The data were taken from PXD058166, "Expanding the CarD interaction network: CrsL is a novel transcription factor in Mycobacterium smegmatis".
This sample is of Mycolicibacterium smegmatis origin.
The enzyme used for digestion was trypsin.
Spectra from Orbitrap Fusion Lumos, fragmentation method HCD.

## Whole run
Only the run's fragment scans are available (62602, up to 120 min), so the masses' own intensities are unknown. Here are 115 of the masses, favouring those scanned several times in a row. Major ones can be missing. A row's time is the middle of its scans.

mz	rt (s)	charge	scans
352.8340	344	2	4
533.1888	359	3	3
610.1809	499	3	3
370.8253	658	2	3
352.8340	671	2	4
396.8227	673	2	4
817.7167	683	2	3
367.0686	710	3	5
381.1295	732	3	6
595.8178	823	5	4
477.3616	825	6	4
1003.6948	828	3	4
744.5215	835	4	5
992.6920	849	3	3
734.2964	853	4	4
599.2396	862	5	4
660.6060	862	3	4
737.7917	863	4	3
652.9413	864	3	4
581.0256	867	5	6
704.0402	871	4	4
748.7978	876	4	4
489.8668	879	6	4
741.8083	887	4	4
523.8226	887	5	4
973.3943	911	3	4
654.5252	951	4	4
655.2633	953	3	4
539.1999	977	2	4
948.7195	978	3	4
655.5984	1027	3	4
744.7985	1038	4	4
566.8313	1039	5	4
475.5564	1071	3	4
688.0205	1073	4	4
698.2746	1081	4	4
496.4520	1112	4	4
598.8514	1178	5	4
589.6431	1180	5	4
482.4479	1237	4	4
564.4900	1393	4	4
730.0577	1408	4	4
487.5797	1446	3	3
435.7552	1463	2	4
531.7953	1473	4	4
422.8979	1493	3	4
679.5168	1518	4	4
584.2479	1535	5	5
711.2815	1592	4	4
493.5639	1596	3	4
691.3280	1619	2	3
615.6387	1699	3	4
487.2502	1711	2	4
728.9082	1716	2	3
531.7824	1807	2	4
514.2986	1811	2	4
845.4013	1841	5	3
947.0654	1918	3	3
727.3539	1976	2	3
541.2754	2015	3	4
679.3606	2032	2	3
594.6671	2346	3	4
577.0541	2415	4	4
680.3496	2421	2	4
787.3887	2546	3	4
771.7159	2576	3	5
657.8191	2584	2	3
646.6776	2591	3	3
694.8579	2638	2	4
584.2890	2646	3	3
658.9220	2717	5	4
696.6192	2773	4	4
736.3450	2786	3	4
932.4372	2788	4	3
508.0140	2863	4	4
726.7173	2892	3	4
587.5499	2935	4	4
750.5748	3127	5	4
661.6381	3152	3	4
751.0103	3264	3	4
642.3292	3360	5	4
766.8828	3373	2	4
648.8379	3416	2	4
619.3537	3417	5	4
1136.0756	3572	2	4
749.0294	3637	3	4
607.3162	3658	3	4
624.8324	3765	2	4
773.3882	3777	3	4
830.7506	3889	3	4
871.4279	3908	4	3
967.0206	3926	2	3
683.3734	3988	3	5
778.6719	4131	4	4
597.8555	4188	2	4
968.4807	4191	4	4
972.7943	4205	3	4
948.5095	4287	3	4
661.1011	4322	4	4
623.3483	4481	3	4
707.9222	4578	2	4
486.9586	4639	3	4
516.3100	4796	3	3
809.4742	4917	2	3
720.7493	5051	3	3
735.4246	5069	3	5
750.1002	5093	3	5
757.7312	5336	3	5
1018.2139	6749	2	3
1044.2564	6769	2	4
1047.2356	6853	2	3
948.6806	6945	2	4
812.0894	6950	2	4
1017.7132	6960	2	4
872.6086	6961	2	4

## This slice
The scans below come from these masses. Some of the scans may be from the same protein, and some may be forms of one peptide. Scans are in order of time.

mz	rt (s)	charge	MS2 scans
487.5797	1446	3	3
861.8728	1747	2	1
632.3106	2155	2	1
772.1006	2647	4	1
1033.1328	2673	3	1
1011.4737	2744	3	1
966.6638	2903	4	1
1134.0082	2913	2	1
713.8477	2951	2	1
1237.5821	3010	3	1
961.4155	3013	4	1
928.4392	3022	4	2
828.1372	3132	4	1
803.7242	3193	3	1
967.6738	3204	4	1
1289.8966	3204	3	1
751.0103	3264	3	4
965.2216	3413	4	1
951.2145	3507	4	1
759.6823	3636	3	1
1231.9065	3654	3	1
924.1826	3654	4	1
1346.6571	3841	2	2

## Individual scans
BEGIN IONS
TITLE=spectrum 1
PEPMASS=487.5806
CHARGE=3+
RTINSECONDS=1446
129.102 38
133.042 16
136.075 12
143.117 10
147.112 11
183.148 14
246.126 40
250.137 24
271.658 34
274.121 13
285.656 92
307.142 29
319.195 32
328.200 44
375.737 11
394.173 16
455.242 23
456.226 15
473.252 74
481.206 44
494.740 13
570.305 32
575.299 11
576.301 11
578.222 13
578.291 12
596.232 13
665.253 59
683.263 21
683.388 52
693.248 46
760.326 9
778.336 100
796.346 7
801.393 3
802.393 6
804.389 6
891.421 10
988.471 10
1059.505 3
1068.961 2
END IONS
Ions assigned:
y1 +K 147.11
y2 +C[Carbamidomethyl] 307.14
y3 +S 394.17
y4 +S 481.21
y5 +D 596.23
y6 +S[Dehydrated] 665.25
y7 +L 778.34
y8 +I 891.42
y9 +P 988.47
y9++ 494.74
y10 +A 1059.51
b2 +C[Carbamidomethyl]L 274.12
b4 +KA 473.25
b5 +P 570.31
b5++ 285.66
b6 +I 683.39
y1-H2O 129.10
y5-H2O 578.22
y7-H2O 760.33
b4-H2O 455.24
b4-NH3 456.23
a1 133.04
a2 246.13
Sequences that fit:
1. C[Carbamidomethyl]LKAPILS[Dehydrated]DSSC[Carbamidomethyl]K (confidence 75%)
2. C[Carbamidomethyl]LKAPILSD[Dehydrated]SSC[Carbamidomethyl]K (confidence 15%)
The peaks do not settle the modification site.
Protein: Serine protease 1 (PRSS1, P00760, Bos taurus), a common contaminant

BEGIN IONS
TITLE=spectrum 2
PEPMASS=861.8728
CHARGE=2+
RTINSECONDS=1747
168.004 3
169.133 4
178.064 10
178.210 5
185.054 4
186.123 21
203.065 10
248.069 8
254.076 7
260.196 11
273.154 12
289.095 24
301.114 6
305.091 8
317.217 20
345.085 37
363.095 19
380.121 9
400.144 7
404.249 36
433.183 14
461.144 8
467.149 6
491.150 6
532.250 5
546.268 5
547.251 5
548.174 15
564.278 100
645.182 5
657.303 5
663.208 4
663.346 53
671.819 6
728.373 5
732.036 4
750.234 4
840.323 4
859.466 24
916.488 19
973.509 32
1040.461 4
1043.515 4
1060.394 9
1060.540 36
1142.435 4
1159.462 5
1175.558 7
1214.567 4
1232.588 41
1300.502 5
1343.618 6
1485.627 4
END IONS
Ions assigned:
y2 +KL 260.20
y3 +G 317.22
y4 +S 404.25
y5 +C[Carbamidomethyl] 564.28
y6 +V 663.35
y8 +PV 859.47
y9 +G 916.49
y10 +G 973.51
y11 +S 1060.54
y12 +D 1175.56
y13 +G 1232.59
b2 +DS 203.07
b3 +C[Carbamidomethyl] 363.10
b4 +Q 491.15
b5 +G 548.17
b7 +DS 750.23
b11 1060.39
b12 +V 1159.46
y5-H2O 546.27
y5-NH3 547.25
y11-NH3 1043.52
y13-H2O 1214.57
y14-NH3 1343.62
y14-H2O++ 671.82
b2-H2O 185.05
b3-H2O 345.09
b12-NH3 1142.44
internal-GK 186.12
internal-SC[Carbamidomethyl] 248.07
internal-SGK 273.15
internal-C[Carbamidomethyl]Q 289.10
internal-QGD 301.11
internal-C[Carbamidomethyl]SG 305.09
internal-C[Carbamidomethyl]SGK 433.18
internal-C[Carbamidomethyl]QGD 461.14
Sequences that fit:
1. DSC[Carbamidomethyl]QGDSGGPVVC[Carbamidomethyl]SGKL (confidence 99%)
Protein: Serine protease 1 (PRSS1, P00760, Bos taurus), a common contaminant

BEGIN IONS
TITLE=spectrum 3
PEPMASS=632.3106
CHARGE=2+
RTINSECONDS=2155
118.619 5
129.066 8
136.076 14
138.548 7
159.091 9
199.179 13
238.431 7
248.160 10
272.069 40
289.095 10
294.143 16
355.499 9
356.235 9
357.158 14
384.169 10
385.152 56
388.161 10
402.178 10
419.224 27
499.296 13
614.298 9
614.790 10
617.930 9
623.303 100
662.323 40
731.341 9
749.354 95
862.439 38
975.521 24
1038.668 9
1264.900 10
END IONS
Ions assigned:
y2 +TK 248.16
y4 +GN 419.22
y6 +GW 662.32
y7 +S 749.35
y8 +I 862.44
y9 +L 975.52
b2 +QC[Carbamidomethyl] 289.10
b3 +L 402.18
y7-H2O 731.34
b2-NH3 272.07
b3-H2O 384.17
b3-NH3 385.15
prec-H2O++ 623.30
internal-SGWG 388.16
W immonium 159.09
Sequences that fit:
1. QC[Carbamidomethyl]LISGWGNTK (confidence 99%)
Protein: Serine protease 1 (PRSS1, P00760, Bos taurus), a common contaminant

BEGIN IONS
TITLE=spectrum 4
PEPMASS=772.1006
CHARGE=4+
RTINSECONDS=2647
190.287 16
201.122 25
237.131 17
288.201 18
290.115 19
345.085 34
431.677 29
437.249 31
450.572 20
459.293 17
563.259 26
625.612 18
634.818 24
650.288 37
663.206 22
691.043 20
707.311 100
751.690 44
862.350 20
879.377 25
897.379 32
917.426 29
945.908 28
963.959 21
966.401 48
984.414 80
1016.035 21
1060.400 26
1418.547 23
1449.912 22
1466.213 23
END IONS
Ions assigned:
y5 563.26
y6 +S 650.29
y7 +G 707.31
y8 +W[Trp->Kynurenin] 897.38
y9 +S 984.41
y18++ 963.96
b6 663.21
b11 1060.40
y8-H2O 879.38
y9-H2O 966.40
b3-H2O 345.09
Sequences that fit:
1. DSC[Carbamidomethyl]QGDSGGPVVC[Carbamidomethyl]SGKLQGIVSW[Trp->Kynurenin]GSGC[Carbamidomethyl]AQK (confidence 40%)
Protein: Serine protease 1 (PRSS1, P00760, Bos taurus), a common contaminant, if the peptide is right

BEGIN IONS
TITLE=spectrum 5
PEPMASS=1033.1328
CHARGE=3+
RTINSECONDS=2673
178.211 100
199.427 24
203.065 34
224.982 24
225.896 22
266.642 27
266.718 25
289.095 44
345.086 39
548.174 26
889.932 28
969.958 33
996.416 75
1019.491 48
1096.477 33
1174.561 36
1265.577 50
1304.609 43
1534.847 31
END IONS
Ions assigned:
y9 996.42
y12 +GIV 1265.58
y17++ 889.93
y18++ +C[Carbamidomethyl] 969.96
y19++ +V 1019.49
y23++ 1174.56
b2 +DS 203.07
b5 +C[Carbamidomethyl]QG 548.17
b3-H2O 345.09
internal-C[Carbamidomethyl]Q 289.10
Sequences that fit:
1. DSC[Carbamidomethyl]QGDSGGPVVC[Carbamidomethyl]SGKLQGIVSW[Oxidation]GSGC[Carbamidomethyl]AQK (confidence 35%)
Protein: Serine protease 1 (PRSS1, P00760, Bos taurus), a common contaminant, if the peptide is right

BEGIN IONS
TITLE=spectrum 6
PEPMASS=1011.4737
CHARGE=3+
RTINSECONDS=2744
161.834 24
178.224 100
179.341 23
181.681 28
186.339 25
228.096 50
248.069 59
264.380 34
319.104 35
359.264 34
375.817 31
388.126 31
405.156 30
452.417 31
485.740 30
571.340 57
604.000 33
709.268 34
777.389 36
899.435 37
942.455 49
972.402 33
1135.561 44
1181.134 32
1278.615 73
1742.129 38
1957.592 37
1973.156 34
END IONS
Ions assigned:
y3 +VLK 359.26
y5 +PD 571.34
y15++ 777.39
y18++ +SGW 942.46
y21++ +C[Carbamidomethyl]LI 1135.56
y24++ +GTQ 1278.62
b2 +SC[Carbamidomethyl] 248.07
b3 +A 319.10
b4-H2O 388.13
Sequences that fit:
1. SC[Carbamidomethyl]ASAGTQC[Carbamidomethyl]LISGWGNTKSSGTSYPDVLK (confidence 90%)
Protein: Serine protease 1 (PRSS1, P00760, Bos taurus), a common contaminant

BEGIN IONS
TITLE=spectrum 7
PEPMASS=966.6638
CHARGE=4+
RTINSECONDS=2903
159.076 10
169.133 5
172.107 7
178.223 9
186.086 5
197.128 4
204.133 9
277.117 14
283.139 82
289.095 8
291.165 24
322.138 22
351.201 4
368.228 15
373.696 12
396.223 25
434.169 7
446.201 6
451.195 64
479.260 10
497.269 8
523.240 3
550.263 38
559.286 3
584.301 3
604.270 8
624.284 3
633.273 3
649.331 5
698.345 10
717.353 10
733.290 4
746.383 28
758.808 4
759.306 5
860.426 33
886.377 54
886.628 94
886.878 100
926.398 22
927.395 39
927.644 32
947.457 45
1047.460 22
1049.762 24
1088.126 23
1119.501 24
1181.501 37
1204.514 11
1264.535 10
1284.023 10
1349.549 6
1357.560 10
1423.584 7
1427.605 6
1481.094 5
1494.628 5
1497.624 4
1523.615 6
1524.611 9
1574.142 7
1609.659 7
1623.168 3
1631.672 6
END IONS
Ions assigned:
y2 +GK 204.13
y3 +S 291.17
y4 +C[Carbamidomethyl] 451.20
y5 +V 550.26
y6 +V 649.33
y7 +P 746.38
y7++ 373.70
y9 +GG 860.43
y10 +S 947.46
y12 +GD 1119.50
y13++ +Q 624.28
y15 +SC[Carbamidomethyl] 1494.63
y16 +D 1609.66
y19++ +GGK 926.40
y25++ 1284.02
y26++ +F 1357.56
y29++ +SNM 1523.62
y30++ +T 1574.14
y30+++ 1049.76
y34+++ 1181.50
y34++++ 886.38
b2 +SA 159.08
b3 +Y 322.14
b6 +PGQ 604.27
b7 +I 717.35
y4-NH3 434.17
internal-PV-CO 169.13
internal-GQ 186.09
internal-PV 197.13
internal-PGQ 283.14
internal-C[Carbamidomethyl]Q 289.10
internal-PGQI 396.22
internal-YPGQ 446.20
internal-PGQIT 497.27
internal-PGQITS 584.30
y34++++ isotope 886.63
y34++++ 2nd isotope 886.88
Sequences that fit:
1. SAYPGQITSNMFC[Carbamidomethyl]AGYLEGGKDSC[Carbamidomethyl]QGDSGGPVVC[Carbamidomethyl]SGK with a sodium ion in place of a proton (+21.982 Da) (unlocalised) (confidence 90%)
Protein: Serine protease 1 (PRSS1, P00760, Bos taurus), a common contaminant

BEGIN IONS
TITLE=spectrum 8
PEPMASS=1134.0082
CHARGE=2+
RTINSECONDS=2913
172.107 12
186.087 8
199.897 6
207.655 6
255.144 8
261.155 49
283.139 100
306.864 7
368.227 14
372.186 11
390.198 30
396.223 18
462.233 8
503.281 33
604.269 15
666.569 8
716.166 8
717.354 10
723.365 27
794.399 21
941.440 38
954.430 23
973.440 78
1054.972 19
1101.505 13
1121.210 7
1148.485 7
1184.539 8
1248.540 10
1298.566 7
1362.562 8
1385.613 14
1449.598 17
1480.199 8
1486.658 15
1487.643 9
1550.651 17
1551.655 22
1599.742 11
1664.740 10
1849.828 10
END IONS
Ions assigned:
y3 +GGK 261.16
y4 +E 390.20
y5 +L 503.28
y7 +GY 723.37
y8 +A 794.40
y9 +C[Carbamidomethyl] 954.43
y10 +F 1101.51
y11 +M[Oxidation] 1248.54
y12 +N 1362.56
y13 +S 1449.60
y14 +T 1550.65
y18++ 973.44
y19++ +Y 1054.97
b6 604.27
b7 +I 717.35
y4-H2O 372.19
y11-CH4SO 1184.54
y13-CH4SO 1385.61
y14-CH4SO 1486.66
y15-CH4SO 1599.74
y18-CH4SO++ 941.44
b11-H2O 1148.49
internal-GQ 186.09
internal-PGQ 283.14
internal-PGQI 396.22
y14 isotope 1551.66
Sequences that fit:
1. SAYPGQITSNM[Oxidation]FC[Carbamidomethyl]AGYLEGGK (confidence 99%)
Protein: Serine protease 1 (PRSS1, P00760, Bos taurus), a common contaminant

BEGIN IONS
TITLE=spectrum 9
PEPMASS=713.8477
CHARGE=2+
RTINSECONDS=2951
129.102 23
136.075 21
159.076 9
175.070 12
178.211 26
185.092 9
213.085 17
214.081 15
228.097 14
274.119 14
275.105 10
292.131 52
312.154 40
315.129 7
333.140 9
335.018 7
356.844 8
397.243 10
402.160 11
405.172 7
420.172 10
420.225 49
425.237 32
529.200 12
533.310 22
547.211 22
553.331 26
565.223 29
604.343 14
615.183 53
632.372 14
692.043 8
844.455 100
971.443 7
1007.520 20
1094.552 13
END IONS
Ions assigned:
y2 +C[Carbamidomethyl]L 292.13
y3 +K 420.23
y4 +L 533.31
y5 +V 632.37
y7 +PD 844.46
y8 +Y 1007.52
y9 +S 1094.55
b2 +SS 175.07
b4 +GT 333.14
b5 +S 420.17
y2-H2O 274.12
b3-H2O 214.08
b4-H2O 315.13
b5-H2O 402.16
b6-H2O 565.22
internal-GT 159.08
internal-PD-CO 185.09
internal-PD 213.09
internal-PDV 312.15
internal-PDVL 425.24
internal-PDVLK 553.33
Y immonium 136.08
Sequences that fit:
1. SSGTSYPDVLKC[Carbamidomethyl]L (confidence 99%)
Protein: Serine protease 1 (PRSS1, P00760, Bos taurus), a common contaminant

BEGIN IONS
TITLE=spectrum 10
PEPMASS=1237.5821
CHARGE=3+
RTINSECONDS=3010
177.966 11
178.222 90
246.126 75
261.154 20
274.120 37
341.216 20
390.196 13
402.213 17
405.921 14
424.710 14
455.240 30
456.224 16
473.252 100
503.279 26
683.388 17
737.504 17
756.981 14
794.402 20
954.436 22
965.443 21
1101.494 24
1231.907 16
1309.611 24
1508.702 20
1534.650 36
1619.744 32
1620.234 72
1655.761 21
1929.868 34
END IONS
Relative to scan 8, the neutral mass is about 1443.72 Da heavier. Recurring here: that scan's y3, y4, y5, y8, y9 and y10.
Ions assigned:
y3 +GGK 261.15
y4 +E 390.20
y5 +L 503.28
y8 +AGY 794.40
y9 +C[Carbamidomethyl] 954.44
y10 +F 1101.49
y14 1534.65
y18 1929.87
y18++ 965.44
y30++ 1619.74
b2 +C[Carbamidomethyl]L 274.12
b3 +K 402.21
b4 +A 473.25
b6 +PI 683.39
b4-H2O 455.24
b4-NH3 456.22
a2 246.13
prec-NH3+++ 1231.91
y30++ isotope 1620.23
Sequences that fit:
1. C[Carbamidomethyl]LKAPILSDSSC[Carbamidomethyl]KSAYPGQITSNMFC[Carbamidomethyl]AGYLEGGK (confidence 90%)
Protein: Serine protease 1 (PRSS1, P00760, Bos taurus), a common contaminant

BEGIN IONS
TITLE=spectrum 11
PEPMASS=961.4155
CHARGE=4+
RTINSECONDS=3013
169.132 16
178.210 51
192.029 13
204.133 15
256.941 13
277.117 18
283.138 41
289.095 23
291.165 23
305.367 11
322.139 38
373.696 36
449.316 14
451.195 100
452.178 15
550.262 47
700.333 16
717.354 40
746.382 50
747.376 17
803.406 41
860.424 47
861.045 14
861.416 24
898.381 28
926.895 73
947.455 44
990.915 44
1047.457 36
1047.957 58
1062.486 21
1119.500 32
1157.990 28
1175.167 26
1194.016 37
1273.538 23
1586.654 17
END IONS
Against scan 7, the neutral mass is about 20.99 Da lighter. Shared peaks include that scan's y3, y4, y5, y7, y7++, y9, y10 and y12. Moved by the same mass, divided by the ion's charge: scan 7's y25++ to 1273.54.
Ions assigned:
y2 +GK 204.13
y3 +S 291.17
y4 +C[Carbamidomethyl] 451.20
y5 +V 550.26
y7 +PV 746.38
y7++ 373.70
y8 +G 803.41
y9 +G 860.42
y10 +S 947.46
y11 +D 1062.49
y12 +G 1119.50
y18++ 898.38
y19++ +G 926.90
y21++ +LE 1047.96
y23++ +GY 1157.99
y25++ +C[Carbamidomethyl]A 1273.54
b3 +SAY 322.14
b7 717.35
b7-NH3 700.33
internal-PGQ 283.14
internal-C[Carbamidomethyl]AG 289.10
Sequences that fit:
1. SAYPGQITSNMFC[Carbamidomethyl]AGYLEGGKDSC[Carbamidomethyl]Q[Deamidated]GDSGGPVVC[Carbamidomethyl]SGK (confidence 75%)
2. SAYPGQITSN[Deamidated]MFC[Carbamidomethyl]AGYLEGGKDSC[Carbamidomethyl]QGDSGGPVVC[Carbamidomethyl]SGK (confidence 5%)
The peaks do not settle the modification site.
Protein: Serine protease 1 (PRSS1, P00760, Bos taurus), a common contaminant, if the peptide is right

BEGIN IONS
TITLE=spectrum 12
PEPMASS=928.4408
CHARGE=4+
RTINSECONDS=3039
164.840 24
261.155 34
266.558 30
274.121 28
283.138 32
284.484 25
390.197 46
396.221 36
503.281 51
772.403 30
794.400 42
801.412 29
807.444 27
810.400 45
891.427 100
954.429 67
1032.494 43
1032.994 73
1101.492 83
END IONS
The same neutral mass as scan 10, in a different charge state and at about the same time. Recurring here: scan 10's b2, y3, y4, y5, y8, y9 and y10.
Ions assigned:
y3 +GGK 261.16
y4 +E 390.20
y5 +L 503.28
y8 +AGY 794.40
y9 +C[Carbamidomethyl] 954.43
y10 +F 1101.49
b2 +C[Carbamidomethyl]L 274.12
b16++ 891.43
b19++ +PGQ 1032.49
internal-PGQ 283.14
internal-PGQI 396.22
b19++ isotope 1032.99
Sequences that fit:
1. C[Carbamidomethyl]LKAPILSDSSC[Carbamidomethyl]KSAYPGQITSNMFC[Carbamidomethyl]AGYLEGGK (confidence 90%)
Protein: Serine protease 1 (PRSS1, P00760, Bos taurus), a common contaminant

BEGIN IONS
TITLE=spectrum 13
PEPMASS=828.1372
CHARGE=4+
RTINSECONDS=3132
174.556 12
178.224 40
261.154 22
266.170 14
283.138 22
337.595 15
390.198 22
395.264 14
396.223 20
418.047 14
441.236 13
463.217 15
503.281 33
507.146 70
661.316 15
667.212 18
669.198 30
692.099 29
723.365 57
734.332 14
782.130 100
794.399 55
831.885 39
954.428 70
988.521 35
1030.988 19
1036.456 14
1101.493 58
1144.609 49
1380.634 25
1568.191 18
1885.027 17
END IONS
Compared with scan 10, this peptide measures about 401.20 Da lighter. The peaks in common include that scan's y3, y4, y5, y8, y9 and y10.
Ions assigned:
y3 +GGK 261.15
y4 +E 390.20
y5 +L 503.28
y7 +GY 723.37
y8 +A 794.40
y9 +C[Carbamidomethyl] 954.43
y10 +F 1101.49
b4 395.26
b13 1380.63
b16++ +PGQ 831.89
b20-NH3++ 1030.99
internal-PGQ 283.14
internal-PGQI 396.22
internal-GYLE 463.22
Sequences that fit:
1. APILSDSSC[Carbamidomethyl]KSAYPGQITSNMFC[Carbamidomethyl]AGYLEGGK (confidence 90%)
Protein: Serine protease 1 (PRSS1, P00760, Bos taurus), a common contaminant

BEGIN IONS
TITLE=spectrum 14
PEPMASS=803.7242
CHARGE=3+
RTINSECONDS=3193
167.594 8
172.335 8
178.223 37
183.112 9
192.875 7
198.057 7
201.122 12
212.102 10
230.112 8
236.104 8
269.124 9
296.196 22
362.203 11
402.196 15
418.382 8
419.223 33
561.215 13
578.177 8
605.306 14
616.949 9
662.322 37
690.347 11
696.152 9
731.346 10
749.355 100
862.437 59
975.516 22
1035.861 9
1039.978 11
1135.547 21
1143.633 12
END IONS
Against scan 3, this peptide measures about 1145.54 Da heavier. Recurring here: that scan's y4, y6, y7, y8 and y9.
Ions assigned:
y3 +NTK 362.20
y4 +G 419.22
y5 +W 605.31
y6 +G 662.32
y7 +S 749.36
y8 +I 862.44
y9 +L 975.52
y10 +C[Carbamidomethyl] 1135.55
b2 +IS 201.12
y4-NH3 402.20
y7-H2O 731.35
b2-H2O 183.11
b3-H2O 296.20
internal-TQ-H2O 212.10
internal-TQ 230.11
Sequences that fit:
1. ISLPTSC[Carbamidomethyl]ASAGTQC[Carbamidomethyl]LISGWGNTK (confidence 90%)
Protein: Serine protease 1 (PRSS1, P00760, Bos taurus), a common contaminant

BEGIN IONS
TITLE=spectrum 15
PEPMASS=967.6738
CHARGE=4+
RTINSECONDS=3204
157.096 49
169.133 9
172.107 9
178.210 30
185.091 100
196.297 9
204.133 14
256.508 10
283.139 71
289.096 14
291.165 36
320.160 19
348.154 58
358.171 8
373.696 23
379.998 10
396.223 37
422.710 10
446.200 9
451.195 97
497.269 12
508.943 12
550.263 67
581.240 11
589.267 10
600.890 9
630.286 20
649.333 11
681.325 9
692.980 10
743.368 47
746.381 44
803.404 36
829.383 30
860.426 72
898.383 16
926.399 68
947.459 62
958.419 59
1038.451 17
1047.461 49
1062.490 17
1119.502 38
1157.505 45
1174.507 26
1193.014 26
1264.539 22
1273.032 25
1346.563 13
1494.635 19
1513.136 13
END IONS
Against scan 7, this peptide measures about 4.04 Da heavier. The peaks in common include that scan's y6, y7, y7++, y9, y10, y12, y15 and y19++.
Ions assigned:
y2 +GK 204.13
y3 +S 291.17
y4 +C[Carbamidomethyl] 451.20
y5 +V 550.26
y6 +V 649.33
y7 +P 746.38
y7++ 373.70
y8 +G 803.40
y9 +G 860.43
y10 +S 947.46
y11 +D 1062.49
y12 +G 1119.50
y15 +SC[Carbamidomethyl]Q 1494.64
y19++ 926.40
y21++ +LE 1047.46
y23++ +GY 1157.51
y24++ +A 1193.01
y25++ +C[Carbamidomethyl] 1273.03
y26++ +F 1346.56
b2 +[Delta:H(2)C(2)]-SA 185.09
b3 +Y 348.15
b6 +PGQ 630.29
b7 +I 743.37
y21-H2O++ 1038.45
a2 157.10
a3 320.16
internal-PGQ 283.14
internal-C[Carbamidomethyl]Q 289.10
internal-GGKD 358.17
internal-PGQI 396.22
internal-YPGQ 446.20
internal-PGQIT 497.27
Sequences that fit:
1. [Delta:H(2)C(2)]-SAYPGQITSNMFC[Carbamidomethyl]AGYLEGGKDSC[Carbamidomethyl]QGDSGGPVVC[Carbamidomethyl]SGK (confidence 80%)
Protein: Serine protease 1 (PRSS1, P00760, Bos taurus), a common contaminant, if the peptide is right

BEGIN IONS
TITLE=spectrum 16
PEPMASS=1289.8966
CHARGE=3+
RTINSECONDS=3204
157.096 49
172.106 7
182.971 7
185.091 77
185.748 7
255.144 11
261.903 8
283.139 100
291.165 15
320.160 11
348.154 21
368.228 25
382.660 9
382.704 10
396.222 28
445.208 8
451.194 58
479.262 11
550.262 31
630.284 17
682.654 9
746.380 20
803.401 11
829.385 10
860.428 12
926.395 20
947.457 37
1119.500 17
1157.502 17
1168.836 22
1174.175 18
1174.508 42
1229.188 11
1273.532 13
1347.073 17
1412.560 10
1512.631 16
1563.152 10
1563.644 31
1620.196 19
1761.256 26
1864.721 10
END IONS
Ions assigned:
y3 +SGK 291.17
y4 +C[Carbamidomethyl] 451.19
y5 +V 550.26
y7 +PV 746.38
y8 +G 803.40
y9 +G 860.43
y10 +S 947.46
y12 +GD 1119.50
y19++ 926.40
y23++ 1157.50
y29++ 1512.63
y30++ +T 1563.15
y34+++ 1174.18
b2 +[Delta:H(2)C(2)]-SA 185.09
b3 +Y 348.15
b4 +P 445.21
b6 +GQ 630.28
a2 157.10
a3 320.16
internal-PGQ 283.14
internal-PGQI 396.22
y34+++ isotope 1174.51
y30++ isotope 1563.64
Sequences that fit:
1. [Delta:H(2)C(2)]-SAYPGQITSNMFC[Carbamidomethyl]AGYLEGGKDSC[Carbamidomethyl]QGDSGGPVVC[Carbamidomethyl]SGK (confidence 40%)
Protein: Serine protease 1 (PRSS1, P00760, Bos taurus), a common contaminant, if the peptide is right

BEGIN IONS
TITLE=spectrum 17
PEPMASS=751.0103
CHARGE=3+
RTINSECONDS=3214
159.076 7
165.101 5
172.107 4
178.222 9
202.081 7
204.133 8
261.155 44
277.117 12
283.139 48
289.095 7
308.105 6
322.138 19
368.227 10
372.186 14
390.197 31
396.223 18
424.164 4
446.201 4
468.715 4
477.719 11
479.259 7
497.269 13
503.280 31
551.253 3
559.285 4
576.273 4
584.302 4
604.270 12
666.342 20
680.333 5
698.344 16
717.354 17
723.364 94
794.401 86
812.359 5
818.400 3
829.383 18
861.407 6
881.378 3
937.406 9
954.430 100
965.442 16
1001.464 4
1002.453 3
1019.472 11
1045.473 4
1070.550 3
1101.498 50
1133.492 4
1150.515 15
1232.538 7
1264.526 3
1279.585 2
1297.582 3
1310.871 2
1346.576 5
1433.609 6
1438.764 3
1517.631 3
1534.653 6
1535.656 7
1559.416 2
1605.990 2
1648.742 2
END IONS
Relative to scan 8, the neutral mass is about 15.99 Da lighter. The peaks in common include scan 8's b7, y3, y4, y5, y7, y8, y9 and y10. Shifted by that mass, divided by the ion's charge: that scan's y11 to 1232.54, y12 to 1346.58, y13 to 1433.61, y14 to 1534.65, y18++ to 965.44.
Ions assigned:
y2 +GK 204.13
y3 +G 261.16
y4 +E 390.20
y5 +L 503.28
y6 +Y 666.34
y7 +G 723.36
y8 +A 794.40
y9 +C[Carbamidomethyl] 954.43
y9++ 477.72
y10 +F 1101.50
y10++ 551.25
y11 +M 1232.54
y12 +N 1346.58
y13 +S 1433.61
y14 +T 1534.65
y18++ 965.44
b2 +SA 159.08
b3 +Y 322.14
b6 +PGQ 604.27
b7 +I 717.35
b8 +T 818.40
b10 +SN 1019.47
b11 +M 1150.52
b12 +F 1297.58
y4-H2O 372.19
y9-NH3 937.41
y9-H2O++ 468.72
y14-NH3 1517.63
b10-H2O 1001.46
b10-NH3 1002.45
b11-NH3 1133.49
a6 576.27
internal-SN 202.08
internal-PGQ 283.14
internal-C[Carbamidomethyl]AG 289.10
internal-FC[Carbamidomethyl] 308.11
internal-PGQI 396.22
internal-YPGQ 446.20
internal-PGQIT 497.27
internal-PGQITS 584.30
y14 isotope 1535.66
Sequences that fit:
1. SAYPGQITSNMFC[Carbamidomethyl]AGYLEGGK (confidence 99%)
Protein: Serine protease 1 (PRSS1, P00760, Bos taurus), a common contaminant

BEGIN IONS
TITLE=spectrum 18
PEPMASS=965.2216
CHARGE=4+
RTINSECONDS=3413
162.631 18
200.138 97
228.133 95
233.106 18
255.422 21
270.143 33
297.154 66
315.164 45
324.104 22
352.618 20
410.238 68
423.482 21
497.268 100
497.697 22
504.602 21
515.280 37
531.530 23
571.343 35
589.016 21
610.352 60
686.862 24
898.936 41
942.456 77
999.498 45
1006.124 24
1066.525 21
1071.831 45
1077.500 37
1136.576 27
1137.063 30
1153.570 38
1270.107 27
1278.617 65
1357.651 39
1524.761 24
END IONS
Ions assigned:
y5 571.34
y10 1066.53
y11 +S 1153.57
y17++ 898.94
y18++ +S 942.46
y24++ 1278.62
y26++ +SA 1357.65
y31+++ 1077.50
b2 +[Carbamidomethyl]-VA 228.13
b3 +S 315.16
b5 +IS 515.28
y24-NH3++ 1270.11
b3-H2O 297.15
b4-H2O 410.24
b5-H2O 497.27
b6-H2O 610.35
a2 200.14
Sequences that fit:
1. [Carbamidomethyl]-VASISLPTSC[Carbamidomethyl]ASAGTQC[Carbamidomethyl]LISGWGNTKSSGTSYPDVLK (confidence 40%)
Protein: Serine protease 1 (PRSS1, P00760, Bos taurus), a common contaminant, if the peptide is right

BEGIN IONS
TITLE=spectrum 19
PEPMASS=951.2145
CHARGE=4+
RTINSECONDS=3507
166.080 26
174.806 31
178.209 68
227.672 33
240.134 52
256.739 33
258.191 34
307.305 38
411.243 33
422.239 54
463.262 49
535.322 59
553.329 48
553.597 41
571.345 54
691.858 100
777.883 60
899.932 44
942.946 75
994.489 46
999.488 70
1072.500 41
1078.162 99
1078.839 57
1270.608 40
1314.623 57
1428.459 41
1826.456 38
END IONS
Ions assigned:
y13++ 691.86
y15++ +GN[Deamidated] 777.88
y18++ +SGW 942.95
y19++ +I 999.49
y25++ 1314.62
b6 571.35
y24-NH3++ 1270.61
b3-H2O 240.13
b6-H2O 553.33
Sequences that fit:
1. VASISLPTSC[Carbamidomethyl]ASAGTQC[Carbamidomethyl]LISGWGN[Deamidated]TKSSGTSYPDVLK (confidence 55%)
Protein: Serine protease 1 (PRSS1, P00760, Bos taurus), a common contaminant, if the peptide is right

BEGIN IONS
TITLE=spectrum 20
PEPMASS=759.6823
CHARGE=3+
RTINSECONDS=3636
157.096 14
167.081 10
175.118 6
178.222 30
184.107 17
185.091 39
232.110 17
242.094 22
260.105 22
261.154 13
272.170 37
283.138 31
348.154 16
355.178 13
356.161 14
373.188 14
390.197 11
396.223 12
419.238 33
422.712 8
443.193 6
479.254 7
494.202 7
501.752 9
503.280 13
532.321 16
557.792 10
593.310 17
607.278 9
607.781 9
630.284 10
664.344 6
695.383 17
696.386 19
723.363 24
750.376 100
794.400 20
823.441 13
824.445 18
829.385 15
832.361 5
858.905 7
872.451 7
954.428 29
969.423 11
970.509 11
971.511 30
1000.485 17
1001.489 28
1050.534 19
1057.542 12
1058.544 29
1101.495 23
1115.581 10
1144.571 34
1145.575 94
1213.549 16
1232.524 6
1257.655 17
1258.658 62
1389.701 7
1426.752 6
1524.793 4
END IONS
Compared with scan 17, the neutral mass is about 26.02 Da heavier. The peaks in common include that scan's y3, y4, y5, y7, y8, y9 and y10. Moved by the same mass: that scan's b2 to 185.09, b3 to 348.15, b6 to 630.28.
Ions assigned:
y3 +GGK 261.15
y4 +E 390.20
y5 +L 503.28
y7 +GY 723.36
y8 +A 794.40
y9 +C[Carbamidomethyl] 954.43
y10 +F 1101.50
b2 +[Delta:H(2)C(2)]-SA 185.09
b3 +Y 348.15
b6 +PGQ 630.28
b2-H2O 167.08
a2 157.10
Sequences that fit:
1. [Delta:H(2)C(2)]-SAYPGQITSNMFC[Carbamidomethyl]AGYLEGGK (confidence 90%)
Protein: Serine protease 1 (PRSS1, P00760, Bos taurus), a common contaminant

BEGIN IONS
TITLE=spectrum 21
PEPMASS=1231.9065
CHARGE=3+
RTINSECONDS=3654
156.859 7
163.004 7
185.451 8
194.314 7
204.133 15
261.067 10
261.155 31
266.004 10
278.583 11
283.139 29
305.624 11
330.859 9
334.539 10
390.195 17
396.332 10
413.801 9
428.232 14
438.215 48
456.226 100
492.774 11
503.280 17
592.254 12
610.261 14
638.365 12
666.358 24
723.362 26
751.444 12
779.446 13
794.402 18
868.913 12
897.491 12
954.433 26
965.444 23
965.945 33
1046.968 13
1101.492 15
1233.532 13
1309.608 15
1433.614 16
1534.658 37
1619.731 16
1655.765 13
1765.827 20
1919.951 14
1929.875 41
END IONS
Ions assigned:
y2 +GK 204.13
y3 +G 261.16
y4 +E 390.20
y5 +L 503.28
y7 +GY 723.36
y8 +A 794.40
y9 +C[Carbamidomethyl] 954.43
y10 +F 1101.49
y13 +SNM 1433.61
y14 +T 1534.66
y18 1929.88
y18++ 965.44
y19++ +Y 1046.97
y30++ 1619.73
b4 456.23
b6 +PI 666.36
b7 +L 779.45
b4-H2O 438.22
a4 428.23
a6 638.37
a7 751.44
internal-PGQ 283.14
y18++ isotope 965.95
Sequences that fit:
1. C[Pyro-carbamidomethyl]LKAPILSDSSC[Carbamidomethyl]KSAYPGQITSNMFC[Carbamidomethyl]AGYLEGGK (confidence 35%)
Protein: Serine protease 1 (PRSS1, P00760, Bos taurus), a common contaminant, if the peptide is right

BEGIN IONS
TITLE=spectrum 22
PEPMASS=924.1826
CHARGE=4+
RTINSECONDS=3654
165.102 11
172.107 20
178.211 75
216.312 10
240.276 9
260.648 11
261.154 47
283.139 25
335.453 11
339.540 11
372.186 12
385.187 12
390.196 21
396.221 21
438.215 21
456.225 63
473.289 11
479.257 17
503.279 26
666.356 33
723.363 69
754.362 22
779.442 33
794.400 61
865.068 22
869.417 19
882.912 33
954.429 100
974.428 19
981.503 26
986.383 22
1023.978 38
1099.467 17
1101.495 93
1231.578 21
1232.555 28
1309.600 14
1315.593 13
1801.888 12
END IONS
Against scan 10, this peptide measures about 17.02 Da lighter. Recurring here: scan 10's y3, y4, y5, y8, y9 and y10. Moved by the same mass: that scan's b3 to 385.19, b4 to 456.23, b6 to 666.36.
Ions assigned:
y3 +GGK 261.15
y4 +E 390.20
y5 +L 503.28
y7 +GY 723.36
y8 +A 794.40
y9 +C[Carbamidomethyl] 954.43
y10 +F 1101.50
b3 +C[Pyro-carbamidomethyl]LK 385.19
b4 +A 456.23
b6 +PI 666.36
b7 +L 779.44
b9 +SD 981.50
b12 +SSC[Carbamidomethyl] 1315.59
b16++ 882.91
b19++ +PGQ 1023.98
b21+++ +IT 754.36
b23++ +SN 1231.58
b24+++ +M 865.07
y4-H2O 372.19
b4-H2O 438.22
internal-PGQ 283.14
internal-PGQI 396.22
Sequences that fit:
1. C[Pyro-carbamidomethyl]LKAPILSDSSC[Carbamidomethyl]KSAYPGQITSNMFC[Carbamidomethyl]AGYLEGGK (confidence 70%)
Protein: Serine protease 1 (PRSS1, P00760, Bos taurus), a common contaminant, if the peptide is right

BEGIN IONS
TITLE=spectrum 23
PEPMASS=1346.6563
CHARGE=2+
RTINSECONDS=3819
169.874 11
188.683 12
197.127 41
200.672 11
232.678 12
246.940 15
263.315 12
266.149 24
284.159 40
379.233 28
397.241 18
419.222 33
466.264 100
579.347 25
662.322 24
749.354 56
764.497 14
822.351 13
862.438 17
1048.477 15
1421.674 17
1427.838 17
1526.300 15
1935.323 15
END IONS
Ions assigned:
y4 419.22
y6 +GW 662.32
y7 +S 749.35
y8 +I 862.44
y13 1421.67
y20++ 1048.48
b2 +[Delta:H(2)C(2)]-VA 197.13
b3 +S 284.16
b4 +I 397.24
b3-H2O 266.15
b4-H2O 379.23
b5-H2O 466.26
b6-H2O 579.35
Sequences that fit:
1. [Delta:H(2)C(2)]-VASISLPTSC[Carbamidomethyl]ASAGTQC[Carbamidomethyl]LISGWGNTK (confidence 40%)
Protein: Serine protease 1 (PRSS1, P00760, Bos taurus), a common contaminant, if the peptide is right

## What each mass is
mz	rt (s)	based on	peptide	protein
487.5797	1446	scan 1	C[Carbamidomethyl]LKAPILS[Dehydrated]DSSC[Carbamidomethyl]K (site uncertain)	PRSS1 of Bos taurus, a contaminant
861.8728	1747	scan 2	DSC[Carbamidomethyl]QGDSGGPVVC[Carbamidomethyl]SGKL	PRSS1 of Bos taurus, a contaminant
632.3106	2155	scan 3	QC[Carbamidomethyl]LISGWGNTK	PRSS1 of Bos taurus, a contaminant
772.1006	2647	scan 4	DSC[Carbamidomethyl]QGDSGGPVVC[Carbamidomethyl]SGKLQGIVSW[Trp->Kynurenin]GSGC[Carbamidomethyl]AQK (only a guess)	PRSS1 of Bos taurus, a contaminant, if the peptide is right
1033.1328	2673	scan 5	DSC[Carbamidomethyl]QGDSGGPVVC[Carbamidomethyl]SGKLQGIVSW[Oxidation]GSGC[Carbamidomethyl]AQK (only a guess)	PRSS1 of Bos taurus, a contaminant, if the peptide is right
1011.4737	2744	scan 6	SC[Carbamidomethyl]ASAGTQC[Carbamidomethyl]LISGWGNTKSSGTSYPDVLK	PRSS1 of Bos taurus, a contaminant
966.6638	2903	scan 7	SAYPGQITSNMFC[Carbamidomethyl]AGYLEGGKDSC[Carbamidomethyl]QGDSGGPVVC[Carbamidomethyl]SGK plus a sodium ion in place of a proton (+21.982 Da), site not determined	PRSS1 of Bos taurus, a contaminant
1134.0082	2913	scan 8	SAYPGQITSNM[Oxidation]FC[Carbamidomethyl]AGYLEGGK	PRSS1 of Bos taurus, a contaminant
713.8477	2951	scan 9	SSGTSYPDVLKC[Carbamidomethyl]L	PRSS1 of Bos taurus, a contaminant
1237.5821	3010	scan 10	C[Carbamidomethyl]LKAPILSDSSC[Carbamidomethyl]KSAYPGQITSNMFC[Carbamidomethyl]AGYLEGGK	PRSS1 of Bos taurus, a contaminant
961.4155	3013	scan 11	SAYPGQITSNMFC[Carbamidomethyl]AGYLEGGKDSC[Carbamidomethyl]Q[Deamidated]GDSGGPVVC[Carbamidomethyl]SGK (uncertain)	PRSS1 of Bos taurus, a contaminant, if the peptide is right
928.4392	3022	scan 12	C[Carbamidomethyl]LKAPILSDSSC[Carbamidomethyl]KSAYPGQITSNMFC[Carbamidomethyl]AGYLEGGK	PRSS1 of Bos taurus, a contaminant
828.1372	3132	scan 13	APILSDSSC[Carbamidomethyl]KSAYPGQITSNMFC[Carbamidomethyl]AGYLEGGK	PRSS1 of Bos taurus, a contaminant
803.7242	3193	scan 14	ISLPTSC[Carbamidomethyl]ASAGTQC[Carbamidomethyl]LISGWGNTK	PRSS1 of Bos taurus, a contaminant
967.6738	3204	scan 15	[Delta:H(2)C(2)]-SAYPGQITSNMFC[Carbamidomethyl]AGYLEGGKDSC[Carbamidomethyl]QGDSGGPVVC[Carbamidomethyl]SGK (uncertain)	PRSS1 of Bos taurus, a contaminant, if the peptide is right
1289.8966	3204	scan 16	[Delta:H(2)C(2)]-SAYPGQITSNMFC[Carbamidomethyl]AGYLEGGKDSC[Carbamidomethyl]QGDSGGPVVC[Carbamidomethyl]SGK (only a guess)	PRSS1 of Bos taurus, a contaminant, if the peptide is right
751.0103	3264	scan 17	SAYPGQITSNMFC[Carbamidomethyl]AGYLEGGK	PRSS1 of Bos taurus, a contaminant
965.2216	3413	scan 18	[Carbamidomethyl]-VASISLPTSC[Carbamidomethyl]ASAGTQC[Carbamidomethyl]LISGWGNTKSSGTSYPDVLK (only a guess)	PRSS1 of Bos taurus, a contaminant, if the peptide is right
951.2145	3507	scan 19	VASISLPTSC[Carbamidomethyl]ASAGTQC[Carbamidomethyl]LISGWGN[Deamidated]TKSSGTSYPDVLK (uncertain)	PRSS1 of Bos taurus, a contaminant, if the peptide is right
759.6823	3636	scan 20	[Delta:H(2)C(2)]-SAYPGQITSNMFC[Carbamidomethyl]AGYLEGGK	PRSS1 of Bos taurus, a contaminant
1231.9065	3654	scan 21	C[Pyro-carbamidomethyl]LKAPILSDSSC[Carbamidomethyl]KSAYPGQITSNMFC[Carbamidomethyl]AGYLEGGK (only a guess)	PRSS1 of Bos taurus, a contaminant, if the peptide is right
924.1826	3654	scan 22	C[Pyro-carbamidomethyl]LKAPILSDSSC[Carbamidomethyl]KSAYPGQITSNMFC[Carbamidomethyl]AGYLEGGK (uncertain)	PRSS1 of Bos taurus, a contaminant, if the peptide is right
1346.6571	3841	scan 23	[Delta:H(2)C(2)]-VASISLPTSC[Carbamidomethyl]ASAGTQC[Carbamidomethyl]LISGWGNTK (only a guess)	PRSS1 of Bos taurus, a contaminant, if the peptide is right

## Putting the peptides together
- Scans 1, 2, 3, 6, 7, 8, 9, 10, 12, 13, 14, 17 and 20: 10 peptides of Serine protease 1 (PRSS1, P00760, Bos taurus), a common contaminant. These scans cover residues 126-210 of its 246 residues. Scans 4, 5, 11, 15, 16, 18, 19, 21, 22 and 23 may belong here too.